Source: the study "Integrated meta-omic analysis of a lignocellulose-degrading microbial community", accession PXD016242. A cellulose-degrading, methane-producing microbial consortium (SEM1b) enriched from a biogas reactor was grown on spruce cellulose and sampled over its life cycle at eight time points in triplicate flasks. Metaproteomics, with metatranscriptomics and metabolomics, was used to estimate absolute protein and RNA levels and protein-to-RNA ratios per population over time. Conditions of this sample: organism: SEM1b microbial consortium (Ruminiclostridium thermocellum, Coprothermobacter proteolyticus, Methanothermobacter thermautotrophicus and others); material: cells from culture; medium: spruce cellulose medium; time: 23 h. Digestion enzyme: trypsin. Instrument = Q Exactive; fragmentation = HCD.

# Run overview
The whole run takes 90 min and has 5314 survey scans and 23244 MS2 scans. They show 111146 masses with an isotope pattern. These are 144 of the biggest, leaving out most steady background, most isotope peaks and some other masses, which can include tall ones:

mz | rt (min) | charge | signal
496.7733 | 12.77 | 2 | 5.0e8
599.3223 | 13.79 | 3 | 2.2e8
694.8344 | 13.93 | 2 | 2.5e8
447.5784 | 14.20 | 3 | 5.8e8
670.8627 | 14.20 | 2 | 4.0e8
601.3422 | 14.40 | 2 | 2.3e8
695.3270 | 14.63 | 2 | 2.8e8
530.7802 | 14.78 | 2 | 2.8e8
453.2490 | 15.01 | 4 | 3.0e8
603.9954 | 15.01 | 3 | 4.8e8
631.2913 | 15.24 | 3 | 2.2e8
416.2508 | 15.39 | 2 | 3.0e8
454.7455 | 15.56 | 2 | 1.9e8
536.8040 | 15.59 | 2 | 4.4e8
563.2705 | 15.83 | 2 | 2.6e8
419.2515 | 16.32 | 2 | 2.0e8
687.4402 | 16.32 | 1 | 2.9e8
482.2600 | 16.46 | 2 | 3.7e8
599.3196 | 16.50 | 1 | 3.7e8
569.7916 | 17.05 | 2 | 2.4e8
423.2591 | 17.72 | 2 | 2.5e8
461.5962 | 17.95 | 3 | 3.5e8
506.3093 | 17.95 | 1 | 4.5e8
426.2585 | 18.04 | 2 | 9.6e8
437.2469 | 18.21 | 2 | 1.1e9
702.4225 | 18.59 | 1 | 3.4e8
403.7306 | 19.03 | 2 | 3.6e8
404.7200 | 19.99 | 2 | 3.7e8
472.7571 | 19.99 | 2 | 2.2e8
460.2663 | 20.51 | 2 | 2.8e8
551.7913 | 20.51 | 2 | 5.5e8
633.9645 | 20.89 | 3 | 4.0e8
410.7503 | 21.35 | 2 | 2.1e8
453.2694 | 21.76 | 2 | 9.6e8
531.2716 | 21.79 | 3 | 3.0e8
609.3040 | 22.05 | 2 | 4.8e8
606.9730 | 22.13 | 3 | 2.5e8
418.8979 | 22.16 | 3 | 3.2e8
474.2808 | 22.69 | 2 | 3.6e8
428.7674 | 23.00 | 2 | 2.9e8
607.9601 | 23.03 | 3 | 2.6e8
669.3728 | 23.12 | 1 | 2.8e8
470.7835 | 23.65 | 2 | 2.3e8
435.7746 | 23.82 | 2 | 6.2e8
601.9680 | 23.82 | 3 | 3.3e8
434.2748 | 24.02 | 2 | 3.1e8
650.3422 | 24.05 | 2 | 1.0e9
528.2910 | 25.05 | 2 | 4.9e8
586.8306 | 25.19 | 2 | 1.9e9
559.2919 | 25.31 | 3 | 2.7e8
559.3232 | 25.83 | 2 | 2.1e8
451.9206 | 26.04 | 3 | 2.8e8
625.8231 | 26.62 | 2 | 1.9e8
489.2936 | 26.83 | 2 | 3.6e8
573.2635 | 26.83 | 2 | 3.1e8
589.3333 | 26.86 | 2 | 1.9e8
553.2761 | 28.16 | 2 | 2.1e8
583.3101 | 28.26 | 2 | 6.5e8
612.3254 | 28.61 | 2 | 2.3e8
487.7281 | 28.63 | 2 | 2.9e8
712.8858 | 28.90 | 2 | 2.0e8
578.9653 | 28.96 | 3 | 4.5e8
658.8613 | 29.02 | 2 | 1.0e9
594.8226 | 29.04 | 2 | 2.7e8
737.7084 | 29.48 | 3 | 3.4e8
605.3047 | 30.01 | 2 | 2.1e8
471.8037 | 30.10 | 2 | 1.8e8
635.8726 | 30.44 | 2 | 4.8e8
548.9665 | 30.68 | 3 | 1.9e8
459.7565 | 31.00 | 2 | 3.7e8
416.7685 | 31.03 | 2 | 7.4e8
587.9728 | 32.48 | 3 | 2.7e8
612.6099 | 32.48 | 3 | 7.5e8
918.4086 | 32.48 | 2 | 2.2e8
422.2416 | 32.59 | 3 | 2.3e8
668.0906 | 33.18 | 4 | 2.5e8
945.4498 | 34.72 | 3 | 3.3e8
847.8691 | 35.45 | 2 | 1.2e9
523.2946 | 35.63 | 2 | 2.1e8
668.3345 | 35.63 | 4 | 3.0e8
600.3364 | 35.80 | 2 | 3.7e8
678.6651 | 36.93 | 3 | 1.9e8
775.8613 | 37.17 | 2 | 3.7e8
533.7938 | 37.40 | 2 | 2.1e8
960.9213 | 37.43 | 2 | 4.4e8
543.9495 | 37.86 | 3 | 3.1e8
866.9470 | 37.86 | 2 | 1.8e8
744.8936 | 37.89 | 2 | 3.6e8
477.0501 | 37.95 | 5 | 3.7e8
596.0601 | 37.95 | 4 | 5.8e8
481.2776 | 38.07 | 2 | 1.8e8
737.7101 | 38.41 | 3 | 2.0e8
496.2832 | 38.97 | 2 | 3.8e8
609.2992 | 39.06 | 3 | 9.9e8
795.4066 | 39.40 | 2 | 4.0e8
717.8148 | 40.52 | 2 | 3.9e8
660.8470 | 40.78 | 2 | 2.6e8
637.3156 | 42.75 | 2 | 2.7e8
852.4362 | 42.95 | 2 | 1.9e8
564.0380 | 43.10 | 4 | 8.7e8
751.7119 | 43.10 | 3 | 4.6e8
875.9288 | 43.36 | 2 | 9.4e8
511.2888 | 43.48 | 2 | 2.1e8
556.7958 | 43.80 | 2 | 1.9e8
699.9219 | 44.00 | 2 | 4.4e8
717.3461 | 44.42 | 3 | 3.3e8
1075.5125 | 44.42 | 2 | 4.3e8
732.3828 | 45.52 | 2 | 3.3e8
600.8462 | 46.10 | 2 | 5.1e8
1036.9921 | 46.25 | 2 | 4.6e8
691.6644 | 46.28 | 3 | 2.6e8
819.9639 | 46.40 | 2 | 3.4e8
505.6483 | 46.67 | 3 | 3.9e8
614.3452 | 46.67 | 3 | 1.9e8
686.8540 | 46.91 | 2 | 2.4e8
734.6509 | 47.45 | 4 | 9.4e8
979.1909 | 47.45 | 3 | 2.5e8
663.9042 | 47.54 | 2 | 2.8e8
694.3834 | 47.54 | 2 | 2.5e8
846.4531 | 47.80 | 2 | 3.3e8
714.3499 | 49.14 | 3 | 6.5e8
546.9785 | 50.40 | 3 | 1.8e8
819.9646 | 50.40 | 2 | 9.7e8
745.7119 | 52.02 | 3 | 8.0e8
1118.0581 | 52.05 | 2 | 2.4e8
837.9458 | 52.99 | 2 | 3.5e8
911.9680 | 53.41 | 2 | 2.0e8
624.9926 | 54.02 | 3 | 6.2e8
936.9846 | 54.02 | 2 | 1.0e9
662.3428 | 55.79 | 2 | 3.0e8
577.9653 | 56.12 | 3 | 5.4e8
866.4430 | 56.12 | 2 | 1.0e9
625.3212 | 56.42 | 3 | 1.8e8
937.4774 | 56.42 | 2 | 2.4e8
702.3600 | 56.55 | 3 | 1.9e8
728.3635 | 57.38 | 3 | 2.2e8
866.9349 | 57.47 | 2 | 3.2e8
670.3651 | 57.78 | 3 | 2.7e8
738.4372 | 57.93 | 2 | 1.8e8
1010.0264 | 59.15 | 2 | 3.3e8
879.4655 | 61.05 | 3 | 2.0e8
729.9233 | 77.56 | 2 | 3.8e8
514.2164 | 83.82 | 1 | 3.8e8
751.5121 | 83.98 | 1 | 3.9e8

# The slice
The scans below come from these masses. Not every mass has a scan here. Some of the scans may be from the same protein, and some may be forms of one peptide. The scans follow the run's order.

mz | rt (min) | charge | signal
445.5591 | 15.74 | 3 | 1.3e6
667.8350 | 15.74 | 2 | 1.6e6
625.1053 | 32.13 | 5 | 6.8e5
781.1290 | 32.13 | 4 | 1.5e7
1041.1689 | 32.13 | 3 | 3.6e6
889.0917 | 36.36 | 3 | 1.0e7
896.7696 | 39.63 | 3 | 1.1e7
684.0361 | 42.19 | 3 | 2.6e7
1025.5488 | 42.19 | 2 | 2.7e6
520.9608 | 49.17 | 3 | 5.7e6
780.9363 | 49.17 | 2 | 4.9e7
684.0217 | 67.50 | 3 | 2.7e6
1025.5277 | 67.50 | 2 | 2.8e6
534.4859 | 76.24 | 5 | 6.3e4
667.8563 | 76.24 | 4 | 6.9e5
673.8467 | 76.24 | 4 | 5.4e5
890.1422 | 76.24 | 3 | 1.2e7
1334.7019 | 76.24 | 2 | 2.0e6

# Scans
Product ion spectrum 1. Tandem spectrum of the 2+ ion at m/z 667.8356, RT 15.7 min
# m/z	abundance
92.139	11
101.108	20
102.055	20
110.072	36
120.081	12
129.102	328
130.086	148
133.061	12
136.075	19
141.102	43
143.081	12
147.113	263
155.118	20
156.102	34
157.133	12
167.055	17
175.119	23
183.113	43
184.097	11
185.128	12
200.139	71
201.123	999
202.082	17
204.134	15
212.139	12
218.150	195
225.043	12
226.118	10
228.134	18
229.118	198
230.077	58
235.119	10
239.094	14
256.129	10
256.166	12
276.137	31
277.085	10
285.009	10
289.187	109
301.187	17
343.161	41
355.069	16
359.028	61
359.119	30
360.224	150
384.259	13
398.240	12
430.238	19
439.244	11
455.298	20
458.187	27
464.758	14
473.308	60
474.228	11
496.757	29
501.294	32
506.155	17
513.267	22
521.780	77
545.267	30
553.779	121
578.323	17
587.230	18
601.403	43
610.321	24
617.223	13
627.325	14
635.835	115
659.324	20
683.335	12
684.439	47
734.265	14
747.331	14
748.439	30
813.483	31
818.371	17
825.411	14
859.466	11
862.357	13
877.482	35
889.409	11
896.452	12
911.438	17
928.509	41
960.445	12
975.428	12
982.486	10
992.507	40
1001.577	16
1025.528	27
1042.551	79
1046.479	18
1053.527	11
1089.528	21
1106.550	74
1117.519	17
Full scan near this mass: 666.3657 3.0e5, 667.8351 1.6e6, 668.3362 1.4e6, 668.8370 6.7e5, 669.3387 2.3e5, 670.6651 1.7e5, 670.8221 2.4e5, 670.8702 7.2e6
Candidate: DINDEM[Oxidation]KIAAAK
Confidence: very strong, 99%
Source protein: Malic protein NAD-binding protein (Cthe_0344, A3DCA3, Acetivibrio thermocellus)
Peak annotations: 147.113 (y_1); 218.150 (y_2); 289.187 (y_3); 360.224 (y_4); 473.308 (y_5); 601.403 (y_6); 748.439 (y_7); 877.482 (y_8); 439.244 (y_8++); 992.507 (y_9); 496.757 (y_9++); 1106.550 (y_10); 553.779 (y_10++); 610.321 (y_11++); 229.118 (b_2); 343.161 (b_3); 458.187 (b_4); 587.230 (b_5); 734.265 (b_6); 862.357 (b_7); 1046.479 (b_9); 1117.519 (b_10); 129.102 (y_1-H2O); 130.086 (y_1-NH3); 200.139 (y_2-H2O); 684.439 (y_7-CH4SO); 813.483 (y_8-CH4SO); 859.466 (y_8-H2O); 430.238 (y_8-H2O++); 928.509 (y_9-CH4SO); 464.758 (y_9-CH4SO++); 1042.551 (y_10-CH4SO); 1089.528 (y_10-NH3); 521.780 (y_10-CH4SO++); 545.267 (y_10-NH3++); 578.323 (y_11-CH4SO++); 982.486 (b_9-CH4SO); 1053.527 (b_10-CH4SO); 201.123 (a_2); 635.835 (prec-CH4SO++); 659.324 (prec-NH3++); 143.081 (int AA); 157.133 (int IA-CO); 185.128 (int IA); 202.082 (int ND-CO); 228.134 (int IN); 230.077 (int ND); 256.166 (int IAA); 276.137 (int M[Oxidation]K); 277.085 (int EM[Oxidation]); 359.119 (int NDE); 384.259 (int KIAA); 506.155 (int NDEM[Oxidation]); 101.108 (immonium K); 102.055 (immonium E)

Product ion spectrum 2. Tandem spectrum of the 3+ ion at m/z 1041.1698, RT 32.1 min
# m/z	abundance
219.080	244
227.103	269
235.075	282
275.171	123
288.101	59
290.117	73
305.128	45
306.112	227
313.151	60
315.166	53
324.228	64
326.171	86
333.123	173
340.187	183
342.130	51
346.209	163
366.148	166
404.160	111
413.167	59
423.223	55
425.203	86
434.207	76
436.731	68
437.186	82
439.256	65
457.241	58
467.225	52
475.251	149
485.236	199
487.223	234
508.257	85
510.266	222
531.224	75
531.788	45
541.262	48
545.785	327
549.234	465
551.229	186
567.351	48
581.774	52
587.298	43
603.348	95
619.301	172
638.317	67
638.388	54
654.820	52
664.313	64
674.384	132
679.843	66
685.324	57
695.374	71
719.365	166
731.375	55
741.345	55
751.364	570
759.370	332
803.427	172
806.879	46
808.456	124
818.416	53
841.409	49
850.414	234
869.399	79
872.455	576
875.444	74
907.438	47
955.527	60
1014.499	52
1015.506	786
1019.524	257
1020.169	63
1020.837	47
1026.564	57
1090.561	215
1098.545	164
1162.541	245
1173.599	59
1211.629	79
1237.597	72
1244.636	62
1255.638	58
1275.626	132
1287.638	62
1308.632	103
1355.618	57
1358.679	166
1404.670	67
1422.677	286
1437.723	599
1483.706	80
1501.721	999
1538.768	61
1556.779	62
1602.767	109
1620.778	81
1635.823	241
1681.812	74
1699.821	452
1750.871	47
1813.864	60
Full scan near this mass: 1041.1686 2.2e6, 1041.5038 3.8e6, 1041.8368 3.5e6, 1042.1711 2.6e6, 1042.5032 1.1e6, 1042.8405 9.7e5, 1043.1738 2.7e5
Candidate: SMAKDPIIFAM[Dioxidation]ANPTPEIM[Oxidation]PDEAKEAGAK
Confidence: strong, 85%
Source protein: Malic protein NAD-binding protein (Cthe_0344, A3DCA3, Acetivibrio thermocellus)
Peak annotations: 275.171 (y_3); 346.209 (y_4); 475.251 (y_5); 603.348 (y_6); 674.384 (y_7); 803.427 (y_8); 1015.506 (y_10); 508.257 (y_10++); 1162.541 (y_11); 581.774 (y_11++); 1275.626 (y_12); 638.317 (y_12++); 1404.670 (y_13); 1501.721 (y_14); 751.364 (y_14++); 1602.767 (y_15); 1699.821 (y_16); 850.414 (y_16++); 1813.864 (y_17); 907.438 (y_17++); 219.080 (b_2); 290.117 (b_3); 1237.597 (b_11); 619.301 (b_11++); 1308.632 (b_12); 654.820 (b_12++); 1422.677 (b_13); 1620.778 (b_15); 457.241 (y_5-H2O); 1098.545 (y_11-CH4SO); 1211.629 (y_12-CH4SO); 1437.723 (y_14-CH4SO); 1483.706 (y_14-H2O); 719.365 (y_14-CH4SO++); 1538.768 (y_15-CH4SO); 1635.823 (y_16-CH4SO); 1681.812 (y_16-H2O); 818.416 (y_16-CH4SO++); 841.409 (y_16-H2O++); 227.103 (int PE); 235.075 (int AM[Dioxidation]); 306.112 (int AM[Dioxidation]A); 313.151 (int NPT); 315.166 (int AKD); 324.228 (int PII); 326.171 (int DPI); 340.187 (int PEI); 342.130 (int PDE); 413.167 (int PDEA); 425.203 (int PTPE); 439.256 (int DPII); 487.223 (int PEIM[Oxidation]); 541.262 (int PDEAK); 685.324 (int PTPEIM[Oxidation])

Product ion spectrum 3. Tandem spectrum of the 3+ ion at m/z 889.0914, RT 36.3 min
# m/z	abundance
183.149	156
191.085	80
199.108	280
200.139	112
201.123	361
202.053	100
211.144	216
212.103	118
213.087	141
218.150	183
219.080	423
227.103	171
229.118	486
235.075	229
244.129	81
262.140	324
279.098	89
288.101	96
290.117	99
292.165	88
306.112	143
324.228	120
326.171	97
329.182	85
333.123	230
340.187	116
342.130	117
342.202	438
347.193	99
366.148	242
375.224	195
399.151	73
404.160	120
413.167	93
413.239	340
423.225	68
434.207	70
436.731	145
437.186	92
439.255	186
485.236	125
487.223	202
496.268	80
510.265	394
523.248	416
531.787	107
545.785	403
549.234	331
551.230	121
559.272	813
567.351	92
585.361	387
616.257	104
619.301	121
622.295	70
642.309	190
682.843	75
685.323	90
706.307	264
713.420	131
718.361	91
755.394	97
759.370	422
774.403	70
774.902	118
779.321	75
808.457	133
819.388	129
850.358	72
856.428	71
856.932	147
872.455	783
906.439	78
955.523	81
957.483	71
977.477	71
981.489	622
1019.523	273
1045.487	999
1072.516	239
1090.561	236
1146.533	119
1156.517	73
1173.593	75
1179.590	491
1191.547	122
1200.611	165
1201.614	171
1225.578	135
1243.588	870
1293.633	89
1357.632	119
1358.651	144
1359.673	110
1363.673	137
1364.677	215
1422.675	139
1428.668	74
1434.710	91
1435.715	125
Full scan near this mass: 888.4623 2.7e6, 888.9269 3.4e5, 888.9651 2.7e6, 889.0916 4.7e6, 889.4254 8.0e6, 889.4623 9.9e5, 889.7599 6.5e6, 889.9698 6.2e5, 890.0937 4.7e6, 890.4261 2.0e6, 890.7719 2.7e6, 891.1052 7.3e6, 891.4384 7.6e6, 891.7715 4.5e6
Against scan 2, this peptide measures about 456.24 Da lighter. The peaks in common include scan 2's b_2, b_3, b_11++ and b_13. Moved by the same mass: that scan's y_7 to 218.150 (y_2 here), y_8 to 347.193 (y_3 here), y_10 to 559.272 (y_5 here), y_11 to 706.307 (y_6 here), y_12 to 819.388 (y_7 here).
Candidate: SMAKDPIIFAM[Dioxidation]ANPTPEIM[Oxidation]PDEAK
Confidence: weak, 55%
Alternatives: SM[Oxidation]AKDPIIFAM[Dioxidation]ANPTPEIMPDEAK (very weak, 20%)
Source protein: Malic protein NAD-binding protein (Cthe_0344, A3DCA3, Acetivibrio thermocellus), if the peptide is right
Peak annotations, taking the likeliest candidate: 218.150 (y_2); 347.193 (y_3); 559.272 (y_5); 706.307 (y_6); 819.388 (y_7); 1045.487 (y_9); 523.248 (y_9++); 1146.533 (y_10); 1243.588 (y_11); 622.295 (y_11++); 1357.632 (y_12); 1428.668 (y_13); 219.080 (b_2); 290.117 (b_3); 619.301 (b_11++); 1422.675 (b_13); 200.139 (y_2-H2O); 201.123 (y_2-NH3); 329.182 (y_3-H2O); 642.309 (y_6-CH4SO); 755.394 (y_7-CH4SO); 981.489 (y_9-CH4SO); 1179.590 (y_11-CH4SO); 1225.578 (y_11-H2O); 1293.633 (y_12-CH4SO); 1364.677 (y_13-CH4SO); 191.085 (a_2); 306.112 (int AM[Dioxidation]A); 324.228 (int PII); 326.171 (int DPI); 340.187 (int PEI); 342.130 (int PDE); 413.167 (int PDEA); 439.255 (int DPII); 487.223 (int PEIM[Oxidation]); 685.323 (int PTPEIM[Oxidation])

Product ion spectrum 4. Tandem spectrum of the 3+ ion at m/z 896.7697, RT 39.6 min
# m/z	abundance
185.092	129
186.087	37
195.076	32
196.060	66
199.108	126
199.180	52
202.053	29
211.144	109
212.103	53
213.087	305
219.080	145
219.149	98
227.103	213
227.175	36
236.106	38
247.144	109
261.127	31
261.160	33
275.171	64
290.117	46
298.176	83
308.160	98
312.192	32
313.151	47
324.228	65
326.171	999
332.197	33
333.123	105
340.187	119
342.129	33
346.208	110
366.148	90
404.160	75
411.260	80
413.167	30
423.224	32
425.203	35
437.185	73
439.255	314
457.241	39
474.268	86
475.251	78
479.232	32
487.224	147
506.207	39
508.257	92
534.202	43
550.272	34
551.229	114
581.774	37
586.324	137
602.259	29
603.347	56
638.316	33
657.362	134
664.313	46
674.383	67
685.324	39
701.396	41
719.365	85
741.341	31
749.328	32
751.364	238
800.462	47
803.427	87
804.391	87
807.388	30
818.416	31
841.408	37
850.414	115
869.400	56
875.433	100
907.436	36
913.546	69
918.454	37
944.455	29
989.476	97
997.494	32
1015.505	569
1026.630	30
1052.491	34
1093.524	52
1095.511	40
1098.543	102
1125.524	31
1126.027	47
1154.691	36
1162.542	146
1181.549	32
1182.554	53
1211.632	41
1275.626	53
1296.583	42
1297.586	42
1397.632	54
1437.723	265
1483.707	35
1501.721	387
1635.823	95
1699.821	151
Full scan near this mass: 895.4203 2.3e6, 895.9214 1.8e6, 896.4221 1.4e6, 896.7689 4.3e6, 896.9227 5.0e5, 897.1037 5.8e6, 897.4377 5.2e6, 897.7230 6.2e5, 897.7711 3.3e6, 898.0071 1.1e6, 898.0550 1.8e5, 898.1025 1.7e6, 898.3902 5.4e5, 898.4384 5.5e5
Compared with scan 2, the neutral mass is about 433.20 Da lighter. Recurring here: that scan's y_11++, y_12, y_12++, y_14, y_14++, y_16, y_16++ and y_17++. Shifted by that mass: that scan's b_11 to 804.391 (b_7 here), b_12 to 875.433 (b_8 here), b_13 to 989.476 (b_9 here).
Candidate: DPIIFAM[Oxidation]ANPTPEIM[Oxidation]PDEAKEAGAK
Confidence: very strong, 99%
Source protein: Malic protein NAD-binding protein (Cthe_0344, A3DCA3, Acetivibrio thermocellus)
Peak annotations: 275.171 (y_3); 346.208 (y_4); 475.251 (y_5); 603.347 (y_6); 674.383 (y_7); 803.427 (y_8); 918.454 (y_9); 1015.505 (y_10); 508.257 (y_10++); 1162.542 (y_11); 581.774 (y_11++); 1275.626 (y_12); 638.316 (y_12++); 1501.721 (y_14); 751.364 (y_14++); 1699.821 (y_16); 850.414 (y_16++); 907.436 (y_17++); 1125.524 (y_21++); 213.087 (b_2); 326.171 (b_3); 439.255 (b_4); 586.324 (b_5); 657.362 (b_6); 804.391 (b_7); 875.433 (b_8); 989.476 (b_9); 457.241 (y_5-H2O); 997.494 (y_10-H2O); 1098.543 (y_11-CH4SO); 1211.632 (y_12-CH4SO); 1437.723 (y_14-CH4SO); 1483.707 (y_14-H2O); 719.365 (y_14-CH4SO++); 1635.823 (y_16-CH4SO); 818.416 (y_16-CH4SO++); 841.408 (y_16-H2O++); 1093.524 (y_21-CH4SO++); 195.076 (b_2-H2O); 308.160 (b_3-H2O); 185.092 (a_2); 298.176 (a_3); 411.260 (a_4); 186.087 (int AN); 199.108 (int PT); 199.180 (int II-CO); 211.144 (int PI); 212.103 (int NP); 219.080 (int AM[Oxidation]); 227.103 (int PE); 227.175 (int II); 261.127 (int IM[Oxidation]); 261.160 (int IF); 290.117 (int AM[Oxidation]A); 313.151 (int NPT); 324.228 (int PII); 332.197 (int IFA); 333.123 (int M[Oxidation]AN); 340.187 (int PEI); 342.129 (int PDE); 366.148 (int FAM[Oxidation]); 404.160 (int AM[Oxidation]AN); 413.167 (int PDEA); 425.203 (int PTPE); 437.185 (int FAM[Oxidation]A); 479.232 (int IFAM[Oxidation]); 487.224 (int PEIM[Oxidation]); 685.324 (int PTPEIM[Oxidation]); 1126.027 (y_21++ 13C)

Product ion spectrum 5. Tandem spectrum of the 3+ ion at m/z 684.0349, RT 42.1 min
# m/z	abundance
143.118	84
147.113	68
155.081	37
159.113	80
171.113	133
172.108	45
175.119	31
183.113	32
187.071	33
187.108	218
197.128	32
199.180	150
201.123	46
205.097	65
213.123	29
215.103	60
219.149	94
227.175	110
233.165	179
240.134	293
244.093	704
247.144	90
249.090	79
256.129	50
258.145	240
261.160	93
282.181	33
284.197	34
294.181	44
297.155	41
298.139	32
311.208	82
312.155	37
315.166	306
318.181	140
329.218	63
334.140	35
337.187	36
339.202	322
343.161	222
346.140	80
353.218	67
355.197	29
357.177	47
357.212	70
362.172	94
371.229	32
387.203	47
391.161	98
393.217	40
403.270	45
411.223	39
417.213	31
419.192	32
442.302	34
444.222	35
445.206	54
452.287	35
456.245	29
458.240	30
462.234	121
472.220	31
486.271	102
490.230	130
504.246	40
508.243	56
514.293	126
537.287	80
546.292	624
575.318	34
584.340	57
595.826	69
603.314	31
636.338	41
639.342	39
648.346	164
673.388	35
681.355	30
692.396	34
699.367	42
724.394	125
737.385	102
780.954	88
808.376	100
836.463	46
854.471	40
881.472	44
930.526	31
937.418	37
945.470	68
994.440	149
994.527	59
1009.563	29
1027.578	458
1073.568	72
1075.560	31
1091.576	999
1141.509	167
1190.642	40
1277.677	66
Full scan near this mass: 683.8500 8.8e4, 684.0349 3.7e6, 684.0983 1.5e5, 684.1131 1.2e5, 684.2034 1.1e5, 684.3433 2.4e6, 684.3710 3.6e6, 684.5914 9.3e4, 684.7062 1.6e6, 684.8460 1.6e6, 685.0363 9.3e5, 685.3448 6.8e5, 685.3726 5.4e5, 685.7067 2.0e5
Candidate: GADVFIGLSVPGTVTKDM[Oxidation]VK
Confidence: very strong, 99%
Source protein: Malic protein NAD-binding protein (Cthe_0344, A3DCA3, Acetivibrio thermocellus)
Peak annotations: 147.113 (y_1); 393.217 (y_3); 508.243 (y_4); 636.338 (y_5); 737.385 (y_6); 994.527 (y_9); 1091.576 (y_10); 546.292 (y_10++); 1190.642 (y_11); 595.826 (y_11++); 1277.677 (y_12); 639.342 (y_12++); 724.394 (y_14++); 854.471 (y_16++); 244.093 (b_3); 343.161 (b_4); 490.230 (b_5); 603.314 (b_6); 329.218 (y_3-CH4SO); 673.388 (y_6-CH4SO); 930.526 (y_9-CH4SO); 1027.578 (y_10-CH4SO); 1073.568 (y_10-H2O); 514.293 (y_10-CH4SO++); 537.287 (y_10-H2O++); 692.396 (y_14-CH4SO++); 472.220 (b_5-H2O); 315.166 (a_4); 462.234 (a_5); 575.318 (a_6); 240.134 (int GLS-H2O); 256.129 (int PGT); 258.145 (int GLS); 284.197 (int IGL); 318.181 (int FIG); 355.197 (int VPGT); 357.212 (int GLSV); 362.172 (int DVF); 371.229 (int IGLS); 456.245 (int PGTVT); 584.340 (int PGTVTK)
Likely also present: LLFGEC[Carbamidomethyl]PFTQR [z=2] - 175.119 (y_1); 227.175 (b_2); 648.346 (y_5); 808.376 (y_6); 937.418 (y_7); 994.440 (y_8); 1141.509 (y_9)

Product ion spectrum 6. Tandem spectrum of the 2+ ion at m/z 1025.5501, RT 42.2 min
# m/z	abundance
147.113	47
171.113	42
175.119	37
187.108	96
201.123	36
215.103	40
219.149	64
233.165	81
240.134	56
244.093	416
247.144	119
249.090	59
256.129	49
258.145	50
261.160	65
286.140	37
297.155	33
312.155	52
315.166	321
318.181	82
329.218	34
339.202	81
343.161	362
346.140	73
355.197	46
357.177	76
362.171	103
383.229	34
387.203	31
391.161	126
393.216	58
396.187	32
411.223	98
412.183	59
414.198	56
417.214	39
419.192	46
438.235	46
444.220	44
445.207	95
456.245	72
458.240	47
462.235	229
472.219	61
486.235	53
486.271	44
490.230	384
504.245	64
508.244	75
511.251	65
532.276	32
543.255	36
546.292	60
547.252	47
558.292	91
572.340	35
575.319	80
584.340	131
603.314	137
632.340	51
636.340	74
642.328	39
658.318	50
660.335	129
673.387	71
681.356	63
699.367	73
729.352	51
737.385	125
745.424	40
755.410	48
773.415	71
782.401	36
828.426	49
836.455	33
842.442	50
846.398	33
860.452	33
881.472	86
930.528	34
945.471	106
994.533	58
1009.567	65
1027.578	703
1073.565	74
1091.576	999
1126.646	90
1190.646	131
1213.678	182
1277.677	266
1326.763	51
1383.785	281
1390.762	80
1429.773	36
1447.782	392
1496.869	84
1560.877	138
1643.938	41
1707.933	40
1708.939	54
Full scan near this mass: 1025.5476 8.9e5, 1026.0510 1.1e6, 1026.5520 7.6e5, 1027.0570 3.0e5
Same neutral mass as scan 5, in a different charge state and at about the same time. Recurring here: that scan's y_3, y_4, y_5, y_6, y_10, y_10++, y_11 and y_12.
Candidate: GADVFIGLSVPGTVTKDM[Oxidation]VK
Confidence: very strong, 99%
Source protein: Malic protein NAD-binding protein (Cthe_0344, A3DCA3, Acetivibrio thermocellus)
Peak annotations: 147.113 (y_1); 393.216 (y_3); 508.244 (y_4); 636.340 (y_5); 737.385 (y_6); 836.455 (y_7); 1091.576 (y_10); 546.292 (y_10++); 1190.646 (y_11); 1277.677 (y_12); 1390.762 (y_13); 1447.782 (y_14); 1560.877 (y_15); 1707.933 (y_16); 244.093 (b_3); 343.161 (b_4); 490.230 (b_5); 603.314 (b_6); 660.335 (b_7); 773.415 (b_8); 860.452 (b_9); 329.218 (y_3-CH4SO); 572.340 (y_5-CH4SO); 673.387 (y_6-CH4SO); 930.528 (y_9-CH4SO); 1027.578 (y_10-CH4SO); 1073.565 (y_10-H2O); 1126.646 (y_11-CH4SO); 1213.678 (y_12-CH4SO); 1326.763 (y_13-CH4SO); 1383.785 (y_14-CH4SO); 1429.773 (y_14-H2O); 1496.869 (y_15-CH4SO); 1643.938 (y_16-CH4SO); 472.219 (b_5-H2O); 642.328 (b_7-H2O); 755.410 (b_8-H2O); 842.442 (b_9-H2O); 315.166 (a_4); 462.235 (a_5); 575.319 (a_6); 632.340 (a_7); 745.424 (a_8); 171.113 (int IG); 187.108 (int SV); 201.123 (int LS); 215.103 (int DV); 219.149 (int VF-CO); 233.165 (int FI-CO); 240.134 (int GLS-H2O); 247.144 (int VF); 256.129 (int PGT); 258.145 (int GLS); 261.160 (int FI); 286.140 (int ADV); 318.181 (int FIG); 355.197 (int VPGT); 362.171 (int DVF); 456.245 (int PGTVT); 584.340 (int PGTVTK); 1708.939 (y_16 13C)

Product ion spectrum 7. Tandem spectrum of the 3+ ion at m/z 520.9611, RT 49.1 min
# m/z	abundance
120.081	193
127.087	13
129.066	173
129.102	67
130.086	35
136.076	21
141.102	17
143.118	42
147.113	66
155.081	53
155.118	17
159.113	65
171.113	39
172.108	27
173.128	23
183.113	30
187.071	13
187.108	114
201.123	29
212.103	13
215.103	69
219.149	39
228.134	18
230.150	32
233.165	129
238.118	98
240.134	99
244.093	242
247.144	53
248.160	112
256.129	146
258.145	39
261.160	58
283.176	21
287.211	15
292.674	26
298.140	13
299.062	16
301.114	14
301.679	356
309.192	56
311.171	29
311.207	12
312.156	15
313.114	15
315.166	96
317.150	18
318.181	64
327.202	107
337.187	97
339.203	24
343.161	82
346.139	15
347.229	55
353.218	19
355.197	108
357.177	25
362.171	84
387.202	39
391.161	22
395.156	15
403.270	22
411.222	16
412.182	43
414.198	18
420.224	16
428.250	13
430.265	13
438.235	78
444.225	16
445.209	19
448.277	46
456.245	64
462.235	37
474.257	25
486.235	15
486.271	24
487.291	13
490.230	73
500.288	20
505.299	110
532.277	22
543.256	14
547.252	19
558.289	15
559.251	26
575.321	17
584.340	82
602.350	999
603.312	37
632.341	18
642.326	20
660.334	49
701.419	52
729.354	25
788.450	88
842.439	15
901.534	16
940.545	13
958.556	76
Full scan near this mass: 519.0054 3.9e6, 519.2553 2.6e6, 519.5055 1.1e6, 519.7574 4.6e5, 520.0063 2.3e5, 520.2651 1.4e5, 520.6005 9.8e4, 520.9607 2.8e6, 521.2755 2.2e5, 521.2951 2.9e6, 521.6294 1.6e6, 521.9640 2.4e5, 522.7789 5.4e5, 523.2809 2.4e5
Relative to scan 5, the neutral mass is about 489.22 Da lighter. Shared peaks include that scan's b_3, b_4, b_5, b_6 and y_1. Shifted by that mass, divided by the ion's charge: scan 5's y_6 to 248.160 (y_2 here), y_9 to 505.299 (y_5 here), y_10 to 602.350 (y_6 here), y_10++ to 301.679 (y_6++ here), y_11 to 701.419 (y_7 here).
Candidate: GADVFIGLSVPGTVTK
Confidence: very strong, 99%
Source protein: Malic protein NAD-binding protein (Cthe_0344, A3DCA3, Acetivibrio thermocellus)
Peak annotations: 147.113 (y_1); 248.160 (y_2); 347.229 (y_3); 448.277 (y_4); 505.299 (y_5); 602.350 (y_6); 301.679 (y_6++); 701.419 (y_7); 788.450 (y_8); 901.534 (y_9); 958.556 (y_10); 129.066 (b_2); 244.093 (b_3); 343.161 (b_4); 490.230 (b_5); 603.312 (b_6); 660.334 (b_7); 129.102 (y_1-H2O); 130.086 (y_1-NH3); 230.150 (y_2-H2O); 430.265 (y_4-H2O); 487.291 (y_5-H2O); 584.340 (y_6-H2O); 292.674 (y_6-H2O++); 940.545 (y_10-H2O); 642.326 (b_7-H2O); 842.439 (b_9-H2O); 315.166 (a_4); 462.235 (a_5); 575.321 (a_6); 632.341 (a_7); 127.087 (int PG-CO); 143.118 (int IG-CO); 155.081 (int PG); 159.113 (int SV-CO); 171.113 (int IG); 173.128 (int LS-CO); 183.113 (int LS-H2O); 187.071 (int AD); 187.108 (int SV); 201.123 (int LS); 215.103 (int DV); 219.149 (int VF-CO); 233.165 (int FI-CO); 238.118 (int PGT-H2O); 240.134 (int GLS-H2O); 247.144 (int VF); 256.129 (int PGT); 258.145 (int GLS); 261.160 (int FI); 318.181 (int FIG); 355.197 (int VPGT); 362.171 (int DVF); 456.245 (int PGTVT); 120.081 (immonium F)

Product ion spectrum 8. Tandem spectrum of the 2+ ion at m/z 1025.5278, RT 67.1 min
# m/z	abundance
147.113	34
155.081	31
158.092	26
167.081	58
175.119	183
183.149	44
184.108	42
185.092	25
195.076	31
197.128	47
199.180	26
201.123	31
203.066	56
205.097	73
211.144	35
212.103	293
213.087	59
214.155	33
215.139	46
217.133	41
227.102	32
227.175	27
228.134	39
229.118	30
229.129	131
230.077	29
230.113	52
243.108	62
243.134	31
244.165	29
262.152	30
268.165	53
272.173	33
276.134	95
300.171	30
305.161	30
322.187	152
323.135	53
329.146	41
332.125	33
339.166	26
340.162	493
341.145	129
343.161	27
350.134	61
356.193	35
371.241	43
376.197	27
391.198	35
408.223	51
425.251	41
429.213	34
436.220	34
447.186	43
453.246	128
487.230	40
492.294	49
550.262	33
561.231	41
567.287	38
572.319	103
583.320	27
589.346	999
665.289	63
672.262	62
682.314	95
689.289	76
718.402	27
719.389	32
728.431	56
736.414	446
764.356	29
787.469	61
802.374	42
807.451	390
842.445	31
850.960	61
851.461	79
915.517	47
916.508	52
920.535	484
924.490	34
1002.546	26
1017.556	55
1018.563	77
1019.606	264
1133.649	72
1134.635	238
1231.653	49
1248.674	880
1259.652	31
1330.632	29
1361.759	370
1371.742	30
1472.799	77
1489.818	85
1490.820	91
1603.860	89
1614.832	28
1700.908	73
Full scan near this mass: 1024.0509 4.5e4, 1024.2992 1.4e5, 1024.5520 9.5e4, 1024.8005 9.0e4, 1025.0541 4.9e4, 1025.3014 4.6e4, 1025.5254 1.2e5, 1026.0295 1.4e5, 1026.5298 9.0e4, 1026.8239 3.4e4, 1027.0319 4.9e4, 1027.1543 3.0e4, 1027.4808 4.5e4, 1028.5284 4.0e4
Candidate: SDFPNQINN[Deamidated]VLAFPGIFR
Confidence: strong, 85%
Alternatives: SDFPNQIN[Deamidated]NVLAFPGIFR (very weak, 10%)
Source protein: Malic protein NAD-binding protein (Cthe_0344, A3DCA3, Acetivibrio thermocellus)
Peak annotations, taking the likeliest candidate: 175.119 (y_1); 322.187 (y_2); 492.294 (y_4); 589.346 (y_5); 736.414 (y_6); 807.451 (y_7); 920.535 (y_8); 1019.606 (y_9); 1134.635 (y_10); 1248.674 (y_11); 1361.759 (y_12); 1489.818 (y_13); 1603.860 (y_14); 1700.908 (y_15); 850.960 (y_15++); 924.490 (y_16++); 203.066 (b_2); 350.134 (b_3); 447.186 (b_4); 561.231 (b_5); 689.289 (b_6); 802.374 (b_7); 158.092 (y_1-NH3); 305.161 (y_2-NH3); 572.319 (y_5-NH3); 719.389 (y_6-NH3); 1231.653 (y_11-NH3); 1472.799 (y_13-NH3); 842.445 (y_15-NH3++); 332.125 (b_3-H2O); 672.262 (b_6-NH3); 155.081 (int PG); 184.108 (int PN-CO); 212.103 (int PN); 228.134 (int IN); 230.077 (int NN[Deamidated]); 243.108 (int NQ); 268.165 (int PGI); 329.146 (int NN[Deamidated]V); 340.162 (int PNQ); 343.161 (int INN[Deamidated]); 356.193 (int NQI); 453.246 (int PNQI); 487.230 (int FPNQ); 567.287 (int PNQIN); 682.314 (int PNQINN[Deamidated]); 851.461 (y_15++ 13C); 1490.820 (y_13 13C)

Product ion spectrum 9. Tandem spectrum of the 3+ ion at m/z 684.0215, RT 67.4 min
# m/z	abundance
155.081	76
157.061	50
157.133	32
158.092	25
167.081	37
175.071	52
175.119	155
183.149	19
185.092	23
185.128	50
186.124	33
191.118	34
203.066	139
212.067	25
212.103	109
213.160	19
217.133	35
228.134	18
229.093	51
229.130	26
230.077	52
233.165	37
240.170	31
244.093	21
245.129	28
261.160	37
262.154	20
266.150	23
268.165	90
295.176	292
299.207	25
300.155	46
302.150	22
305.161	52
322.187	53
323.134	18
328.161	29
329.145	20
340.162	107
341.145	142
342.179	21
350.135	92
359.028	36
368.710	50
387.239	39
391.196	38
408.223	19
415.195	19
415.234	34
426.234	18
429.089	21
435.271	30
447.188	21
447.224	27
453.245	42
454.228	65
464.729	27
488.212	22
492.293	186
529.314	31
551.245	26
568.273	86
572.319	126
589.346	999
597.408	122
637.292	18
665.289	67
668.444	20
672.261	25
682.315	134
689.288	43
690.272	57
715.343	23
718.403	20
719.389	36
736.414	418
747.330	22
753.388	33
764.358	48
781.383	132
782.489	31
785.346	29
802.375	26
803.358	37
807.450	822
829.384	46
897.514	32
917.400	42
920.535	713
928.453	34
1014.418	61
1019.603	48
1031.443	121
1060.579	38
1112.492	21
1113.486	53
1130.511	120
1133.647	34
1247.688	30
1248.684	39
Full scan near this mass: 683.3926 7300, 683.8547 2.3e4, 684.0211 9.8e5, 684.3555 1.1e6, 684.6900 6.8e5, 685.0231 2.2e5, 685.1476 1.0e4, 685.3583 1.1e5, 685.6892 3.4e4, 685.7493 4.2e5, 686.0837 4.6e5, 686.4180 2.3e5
Same neutral mass as scan 8, at another charge and at about the same time. A modification may sit on another residue here, which would move the fragments between the two sites. Recurring here: that scan's y_1, y_2, y_4, y_5, y_6, y_7, y_8 and y_9.
Candidate: SDFPNQ[Deamidated]INNVLAFPGIFR
Confidence: weak, 50%
Alternatives: SDFPN[Deamidated]QINNVLAFPGIFR (weak, 40%); SDFPNQIN[Deamidated]NVLAFPGIFR (very weak, 5%)
Source protein: Malic protein NAD-binding protein (Cthe_0344, A3DCA3, Acetivibrio thermocellus)
Peak annotations, taking the likeliest candidate: 175.119 (y_1); 322.187 (y_2); 435.271 (y_3); 492.293 (y_4); 589.346 (y_5); 295.176 (y_5++); 736.414 (y_6); 368.710 (y_6++); 807.450 (y_7); 920.535 (y_8); 1019.603 (y_9); 1133.647 (y_10); 1247.688 (y_11); 203.066 (b_2); 350.135 (b_3); 447.188 (b_4); 690.272 (b_6); 803.358 (b_7); 917.400 (b_8); 1031.443 (b_9); 1130.511 (b_10); 158.092 (y_1-NH3); 305.161 (y_2-NH3); 572.319 (y_5-NH3); 719.389 (y_6-NH3); 672.261 (b_6-H2O); 785.346 (b_7-H2O); 1014.418 (b_9-NH3); 1112.492 (b_10-H2O); 1113.486 (b_10-NH3); 175.071 (a_2); 155.081 (int PG); 157.133 (int LA-CO); 185.128 (int LA); 212.103 (int PN); 213.160 (int VL); 217.133 (int FP-CO); 228.134 (int IN); 229.093 (int NN); 233.165 (int IF-CO); 244.093 (int NQ[Deamidated]); 245.129 (int FP); 261.160 (int IF); 268.165 (int PGI); 302.150 (int FPG); 328.161 (int NNV); 341.145 (int PNQ[Deamidated]); 342.179 (int INN); 415.234 (int FPGI); 454.228 (int PNQ[Deamidated]I); 488.212 (int FPNQ[Deamidated]); 568.273 (int PNQ[Deamidated]IN); 682.315 (int PNQ[Deamidated]INN); 1248.684 (y_11 13C)

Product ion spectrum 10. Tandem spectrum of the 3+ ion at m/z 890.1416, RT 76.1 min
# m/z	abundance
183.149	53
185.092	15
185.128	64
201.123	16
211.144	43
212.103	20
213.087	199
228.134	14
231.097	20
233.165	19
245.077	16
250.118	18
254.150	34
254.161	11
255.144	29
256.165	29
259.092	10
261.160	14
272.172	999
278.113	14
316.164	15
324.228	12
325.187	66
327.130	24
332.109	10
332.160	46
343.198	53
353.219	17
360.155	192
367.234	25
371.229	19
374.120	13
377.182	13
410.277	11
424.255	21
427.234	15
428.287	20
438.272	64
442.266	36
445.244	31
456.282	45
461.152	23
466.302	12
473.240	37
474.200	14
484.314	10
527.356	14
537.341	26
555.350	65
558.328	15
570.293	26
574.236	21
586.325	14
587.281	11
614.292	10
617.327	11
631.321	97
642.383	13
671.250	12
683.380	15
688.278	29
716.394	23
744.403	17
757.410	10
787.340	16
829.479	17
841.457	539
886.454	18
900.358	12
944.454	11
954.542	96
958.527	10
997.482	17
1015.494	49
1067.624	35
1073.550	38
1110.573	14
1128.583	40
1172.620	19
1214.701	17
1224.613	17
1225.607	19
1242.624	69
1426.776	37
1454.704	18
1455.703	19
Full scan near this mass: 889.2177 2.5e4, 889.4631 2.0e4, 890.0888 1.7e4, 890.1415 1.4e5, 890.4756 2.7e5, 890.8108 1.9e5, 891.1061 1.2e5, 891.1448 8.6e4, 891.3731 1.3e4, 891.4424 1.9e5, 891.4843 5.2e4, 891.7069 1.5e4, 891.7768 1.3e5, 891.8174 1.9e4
Candidate: AIASLVSDEELNPDFILPLPFDPR
Confidence: strong, 90%
Source protein: Malic protein NAD-binding protein (Cthe_0344, A3DCA3, Acetivibrio thermocellus)
Peak annotations: 272.172 (y_2); 631.321 (y_5); 316.164 (y_5++); 744.403 (y_6); 841.457 (y_7); 954.542 (y_8); 1067.624 (y_9); 1214.701 (y_10); 1426.776 (y_12); 185.128 (b_2); 256.165 (b_3); 343.198 (b_4); 456.282 (b_5); 555.350 (b_6); 642.383 (b_7); 757.410 (b_8); 886.454 (b_9); 1015.494 (b_10); 1128.583 (b_11); 1242.624 (b_12); 1454.704 (b_14); 254.161 (y_2-H2O); 255.144 (y_2-NH3); 614.292 (y_5-NH3); 325.187 (b_4-H2O); 438.272 (b_5-H2O); 537.341 (b_6-H2O); 997.482 (b_10-H2O); 1110.573 (b_11-H2O); 1224.613 (b_12-H2O); 1225.607 (b_12-NH3); 428.287 (a_5); 527.356 (a_6); 183.149 (int LP-CO); 185.092 (int PD-CO); 201.123 (int SL); 211.144 (int LP); 212.103 (int NP); 213.087 (int PD); 228.134 (int LN); 231.097 (int EE-CO); 233.165 (int FI-CO); 245.077 (int DE); 259.092 (int EE); 261.160 (int FI); 324.228 (int ILP); 327.130 (int NPD); 332.109 (int SDE); 360.155 (int PDF); 371.229 (int ASLV); 374.120 (int DEE); 461.152 (int SDEE); 473.240 (int PDFI); 474.200 (int NPDF); 570.293 (int PLPFD); 586.325 (int PDFIL); 683.380 (int PDFILP); 1455.703 (b_14 13C)

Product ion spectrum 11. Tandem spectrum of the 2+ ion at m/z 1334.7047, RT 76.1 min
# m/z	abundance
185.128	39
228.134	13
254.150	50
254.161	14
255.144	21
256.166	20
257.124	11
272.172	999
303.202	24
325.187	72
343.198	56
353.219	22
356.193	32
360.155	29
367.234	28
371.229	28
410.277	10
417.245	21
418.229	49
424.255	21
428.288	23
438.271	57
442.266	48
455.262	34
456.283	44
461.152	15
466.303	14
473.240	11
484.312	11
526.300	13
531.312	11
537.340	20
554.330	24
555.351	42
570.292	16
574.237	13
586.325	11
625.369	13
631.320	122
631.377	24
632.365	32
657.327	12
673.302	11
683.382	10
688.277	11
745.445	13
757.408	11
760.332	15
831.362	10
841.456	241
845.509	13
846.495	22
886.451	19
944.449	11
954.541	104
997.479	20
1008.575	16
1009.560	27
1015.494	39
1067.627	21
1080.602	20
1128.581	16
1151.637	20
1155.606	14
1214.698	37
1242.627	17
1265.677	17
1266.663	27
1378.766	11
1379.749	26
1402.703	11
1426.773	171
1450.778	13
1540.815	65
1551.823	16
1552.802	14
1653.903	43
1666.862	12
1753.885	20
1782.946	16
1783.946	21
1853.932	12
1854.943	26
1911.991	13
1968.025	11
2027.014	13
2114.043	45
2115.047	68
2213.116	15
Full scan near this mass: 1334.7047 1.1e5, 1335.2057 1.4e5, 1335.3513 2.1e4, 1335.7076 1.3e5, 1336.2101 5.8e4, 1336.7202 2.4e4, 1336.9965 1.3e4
The same neutral mass as scan 10, at another charge and at about the same time. Shared peaks include that scan's b_12, y_2, y_5, y_7, y_8, y_9, y_10 and y_12.
Candidate: AIASLVSDEELNPDFILPLPFDPR
Confidence: very strong, 99%
Source protein: Malic protein NAD-binding protein (Cthe_0344, A3DCA3, Acetivibrio thermocellus)
Peak annotations: 272.172 (y_2); 631.320 (y_5); 841.456 (y_7); 954.541 (y_8); 1067.627 (y_9); 1214.698 (y_10); 1426.773 (y_12); 1540.815 (y_13); 1653.903 (y_14); 1782.946 (y_15); 1911.991 (y_16); 2027.014 (y_17); 2114.043 (y_18); 2213.116 (y_19); 185.128 (b_2); 256.166 (b_3); 343.198 (b_4); 456.283 (b_5); 555.351 (b_6); 757.408 (b_8); 886.451 (b_9); 1015.494 (b_10); 1128.581 (b_11); 1242.627 (b_12); 254.161 (y_2-H2O); 255.144 (y_2-NH3); 325.187 (b_4-H2O); 438.271 (b_5-H2O); 537.340 (b_6-H2O); 997.479 (b_10-H2O); 428.288 (a_5); 228.134 (int LN); 360.155 (int PDF); 371.229 (int ASLV); 461.152 (int SDEE); 473.240 (int PDFI); 570.292 (int PLPFD); 586.325 (int PDFIL); 1783.946 (y_15 13C); 2115.047 (y_18 13C)

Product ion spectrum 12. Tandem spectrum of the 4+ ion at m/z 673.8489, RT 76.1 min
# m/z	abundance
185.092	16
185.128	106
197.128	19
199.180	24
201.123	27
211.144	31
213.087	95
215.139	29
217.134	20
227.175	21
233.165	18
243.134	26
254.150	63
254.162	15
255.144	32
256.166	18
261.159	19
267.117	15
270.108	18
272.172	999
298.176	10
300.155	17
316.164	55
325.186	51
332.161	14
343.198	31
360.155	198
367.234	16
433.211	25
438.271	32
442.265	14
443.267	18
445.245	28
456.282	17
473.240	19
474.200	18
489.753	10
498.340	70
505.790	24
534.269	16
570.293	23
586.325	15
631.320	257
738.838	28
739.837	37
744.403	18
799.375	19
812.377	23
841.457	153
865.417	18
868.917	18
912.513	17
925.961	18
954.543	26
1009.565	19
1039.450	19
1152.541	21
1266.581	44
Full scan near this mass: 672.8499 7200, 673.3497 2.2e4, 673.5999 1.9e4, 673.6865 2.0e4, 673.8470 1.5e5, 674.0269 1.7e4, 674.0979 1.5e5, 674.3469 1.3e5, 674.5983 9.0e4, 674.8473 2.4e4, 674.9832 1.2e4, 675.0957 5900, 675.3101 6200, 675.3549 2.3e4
Against scan 10, the neutral mass is about 23.96 Da heavier. Recurring here: scan 10's b_4, b_5, y_2, y_5, y_5++, y_6, y_7 and y_8. Moved by the same mass: that scan's b_10 to 1039.450, b_11 to 1152.541, b_12 to 1266.581.
Candidate: AIASLVSDEELNPDFILPLPFDPR and an aluminium ion in place of three protons (+23.958 Da), position not fixed by the fragments
Confidence: strong, 90%
Source protein: Malic protein NAD-binding protein (Cthe_0344, A3DCA3, Acetivibrio thermocellus)
Peak annotations: 272.172 (y_2); 534.269 (y_4); 631.320 (y_5); 316.164 (y_5++); 744.403 (y_6); 841.457 (y_7); 954.543 (y_8); 185.128 (b_2); 256.166 (b_3); 343.198 (b_4); 456.282 (b_5); 1039.450 (b_10); 1152.541 (b_11); 1266.581 (b_12); 254.162 (y_2-H2O); 255.144 (y_2-NH3); 325.186 (b_4-H2O); 438.271 (b_5-H2O); 185.092 (int PD-CO); 199.180 (int IL-CO); 201.123 (int SL); 211.144 (int LP); 213.087 (int PD); 215.139 (int EL-CO); 227.175 (int IL); 233.165 (int FI-CO); 243.134 (int EL); 261.159 (int FI); 360.155 (int PDF); 473.240 (int PDFI); 474.200 (int NPDF); 570.293 (int PLPFD); 586.325 (int PDFIL)

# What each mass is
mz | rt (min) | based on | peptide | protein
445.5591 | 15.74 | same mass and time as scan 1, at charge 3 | DINDEM[Oxidation]KIAAAK | Malic protein NAD-binding protein (A3DCA3)
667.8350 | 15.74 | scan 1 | DINDEM[Oxidation]KIAAAK | Malic protein NAD-binding protein (A3DCA3)
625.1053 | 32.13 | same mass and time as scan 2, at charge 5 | SMAKDPIIFAM[Dioxidation]ANPTPEIM[Oxidation]PDEAKEAGAK | Malic protein NAD-binding protein (A3DCA3)
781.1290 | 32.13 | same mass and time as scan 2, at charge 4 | SMAKDPIIFAM[Dioxidation]ANPTPEIM[Oxidation]PDEAKEAGAK | Malic protein NAD-binding protein (A3DCA3)
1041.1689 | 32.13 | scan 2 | SMAKDPIIFAM[Dioxidation]ANPTPEIM[Oxidation]PDEAKEAGAK | Malic protein NAD-binding protein (A3DCA3)
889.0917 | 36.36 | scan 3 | SMAKDPIIFAM[Dioxidation]ANPTPEIM[Oxidation]PDEAK (uncertain) | Malic protein NAD-binding protein (A3DCA3), if the peptide is right
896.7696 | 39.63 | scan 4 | DPIIFAM[Oxidation]ANPTPEIM[Oxidation]PDEAKEAGAK | Malic protein NAD-binding protein (A3DCA3)
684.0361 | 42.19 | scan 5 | GADVFIGLSVPGTVTKDM[Oxidation]VK | Malic protein NAD-binding protein (A3DCA3)
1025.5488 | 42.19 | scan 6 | GADVFIGLSVPGTVTKDM[Oxidation]VK | Malic protein NAD-binding protein (A3DCA3)
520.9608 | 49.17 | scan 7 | GADVFIGLSVPGTVTK | Malic protein NAD-binding protein (A3DCA3)
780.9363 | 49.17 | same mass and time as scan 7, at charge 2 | GADVFIGLSVPGTVTK | Malic protein NAD-binding protein (A3DCA3)
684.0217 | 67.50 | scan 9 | SDFPNQ[Deamidated]INNVLAFPGIFR (site uncertain) | Malic protein NAD-binding protein (A3DCA3)
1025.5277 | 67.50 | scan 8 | SDFPNQINN[Deamidated]VLAFPGIFR (site uncertain) | Malic protein NAD-binding protein (A3DCA3)
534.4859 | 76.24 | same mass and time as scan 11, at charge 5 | AIASLVSDEELNPDFILPLPFDPR | Malic protein NAD-binding protein (A3DCA3)
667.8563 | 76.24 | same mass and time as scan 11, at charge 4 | AIASLVSDEELNPDFILPLPFDPR | Malic protein NAD-binding protein (A3DCA3)
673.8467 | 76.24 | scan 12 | AIASLVSDEELNPDFILPLPFDPR with an aluminium ion in place of three protons (+23.958 Da) (unlocalised) | Malic protein NAD-binding protein (A3DCA3)
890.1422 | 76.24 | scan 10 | AIASLVSDEELNPDFILPLPFDPR | Malic protein NAD-binding protein (A3DCA3)
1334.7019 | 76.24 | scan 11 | AIASLVSDEELNPDFILPLPFDPR | Malic protein NAD-binding protein (A3DCA3)

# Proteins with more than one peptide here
- Scans 1, 2, 4, 5, 6, 7, 8, 9, 10, 11 and 12: 7 peptides of Malic protein NAD-binding protein (Cthe_0344, A3DCA3, Acetivibrio thermocellus). These scans cover residues 253-301, 308-325 and 334-369 of its 390 residues. Scan 3 may belong here too.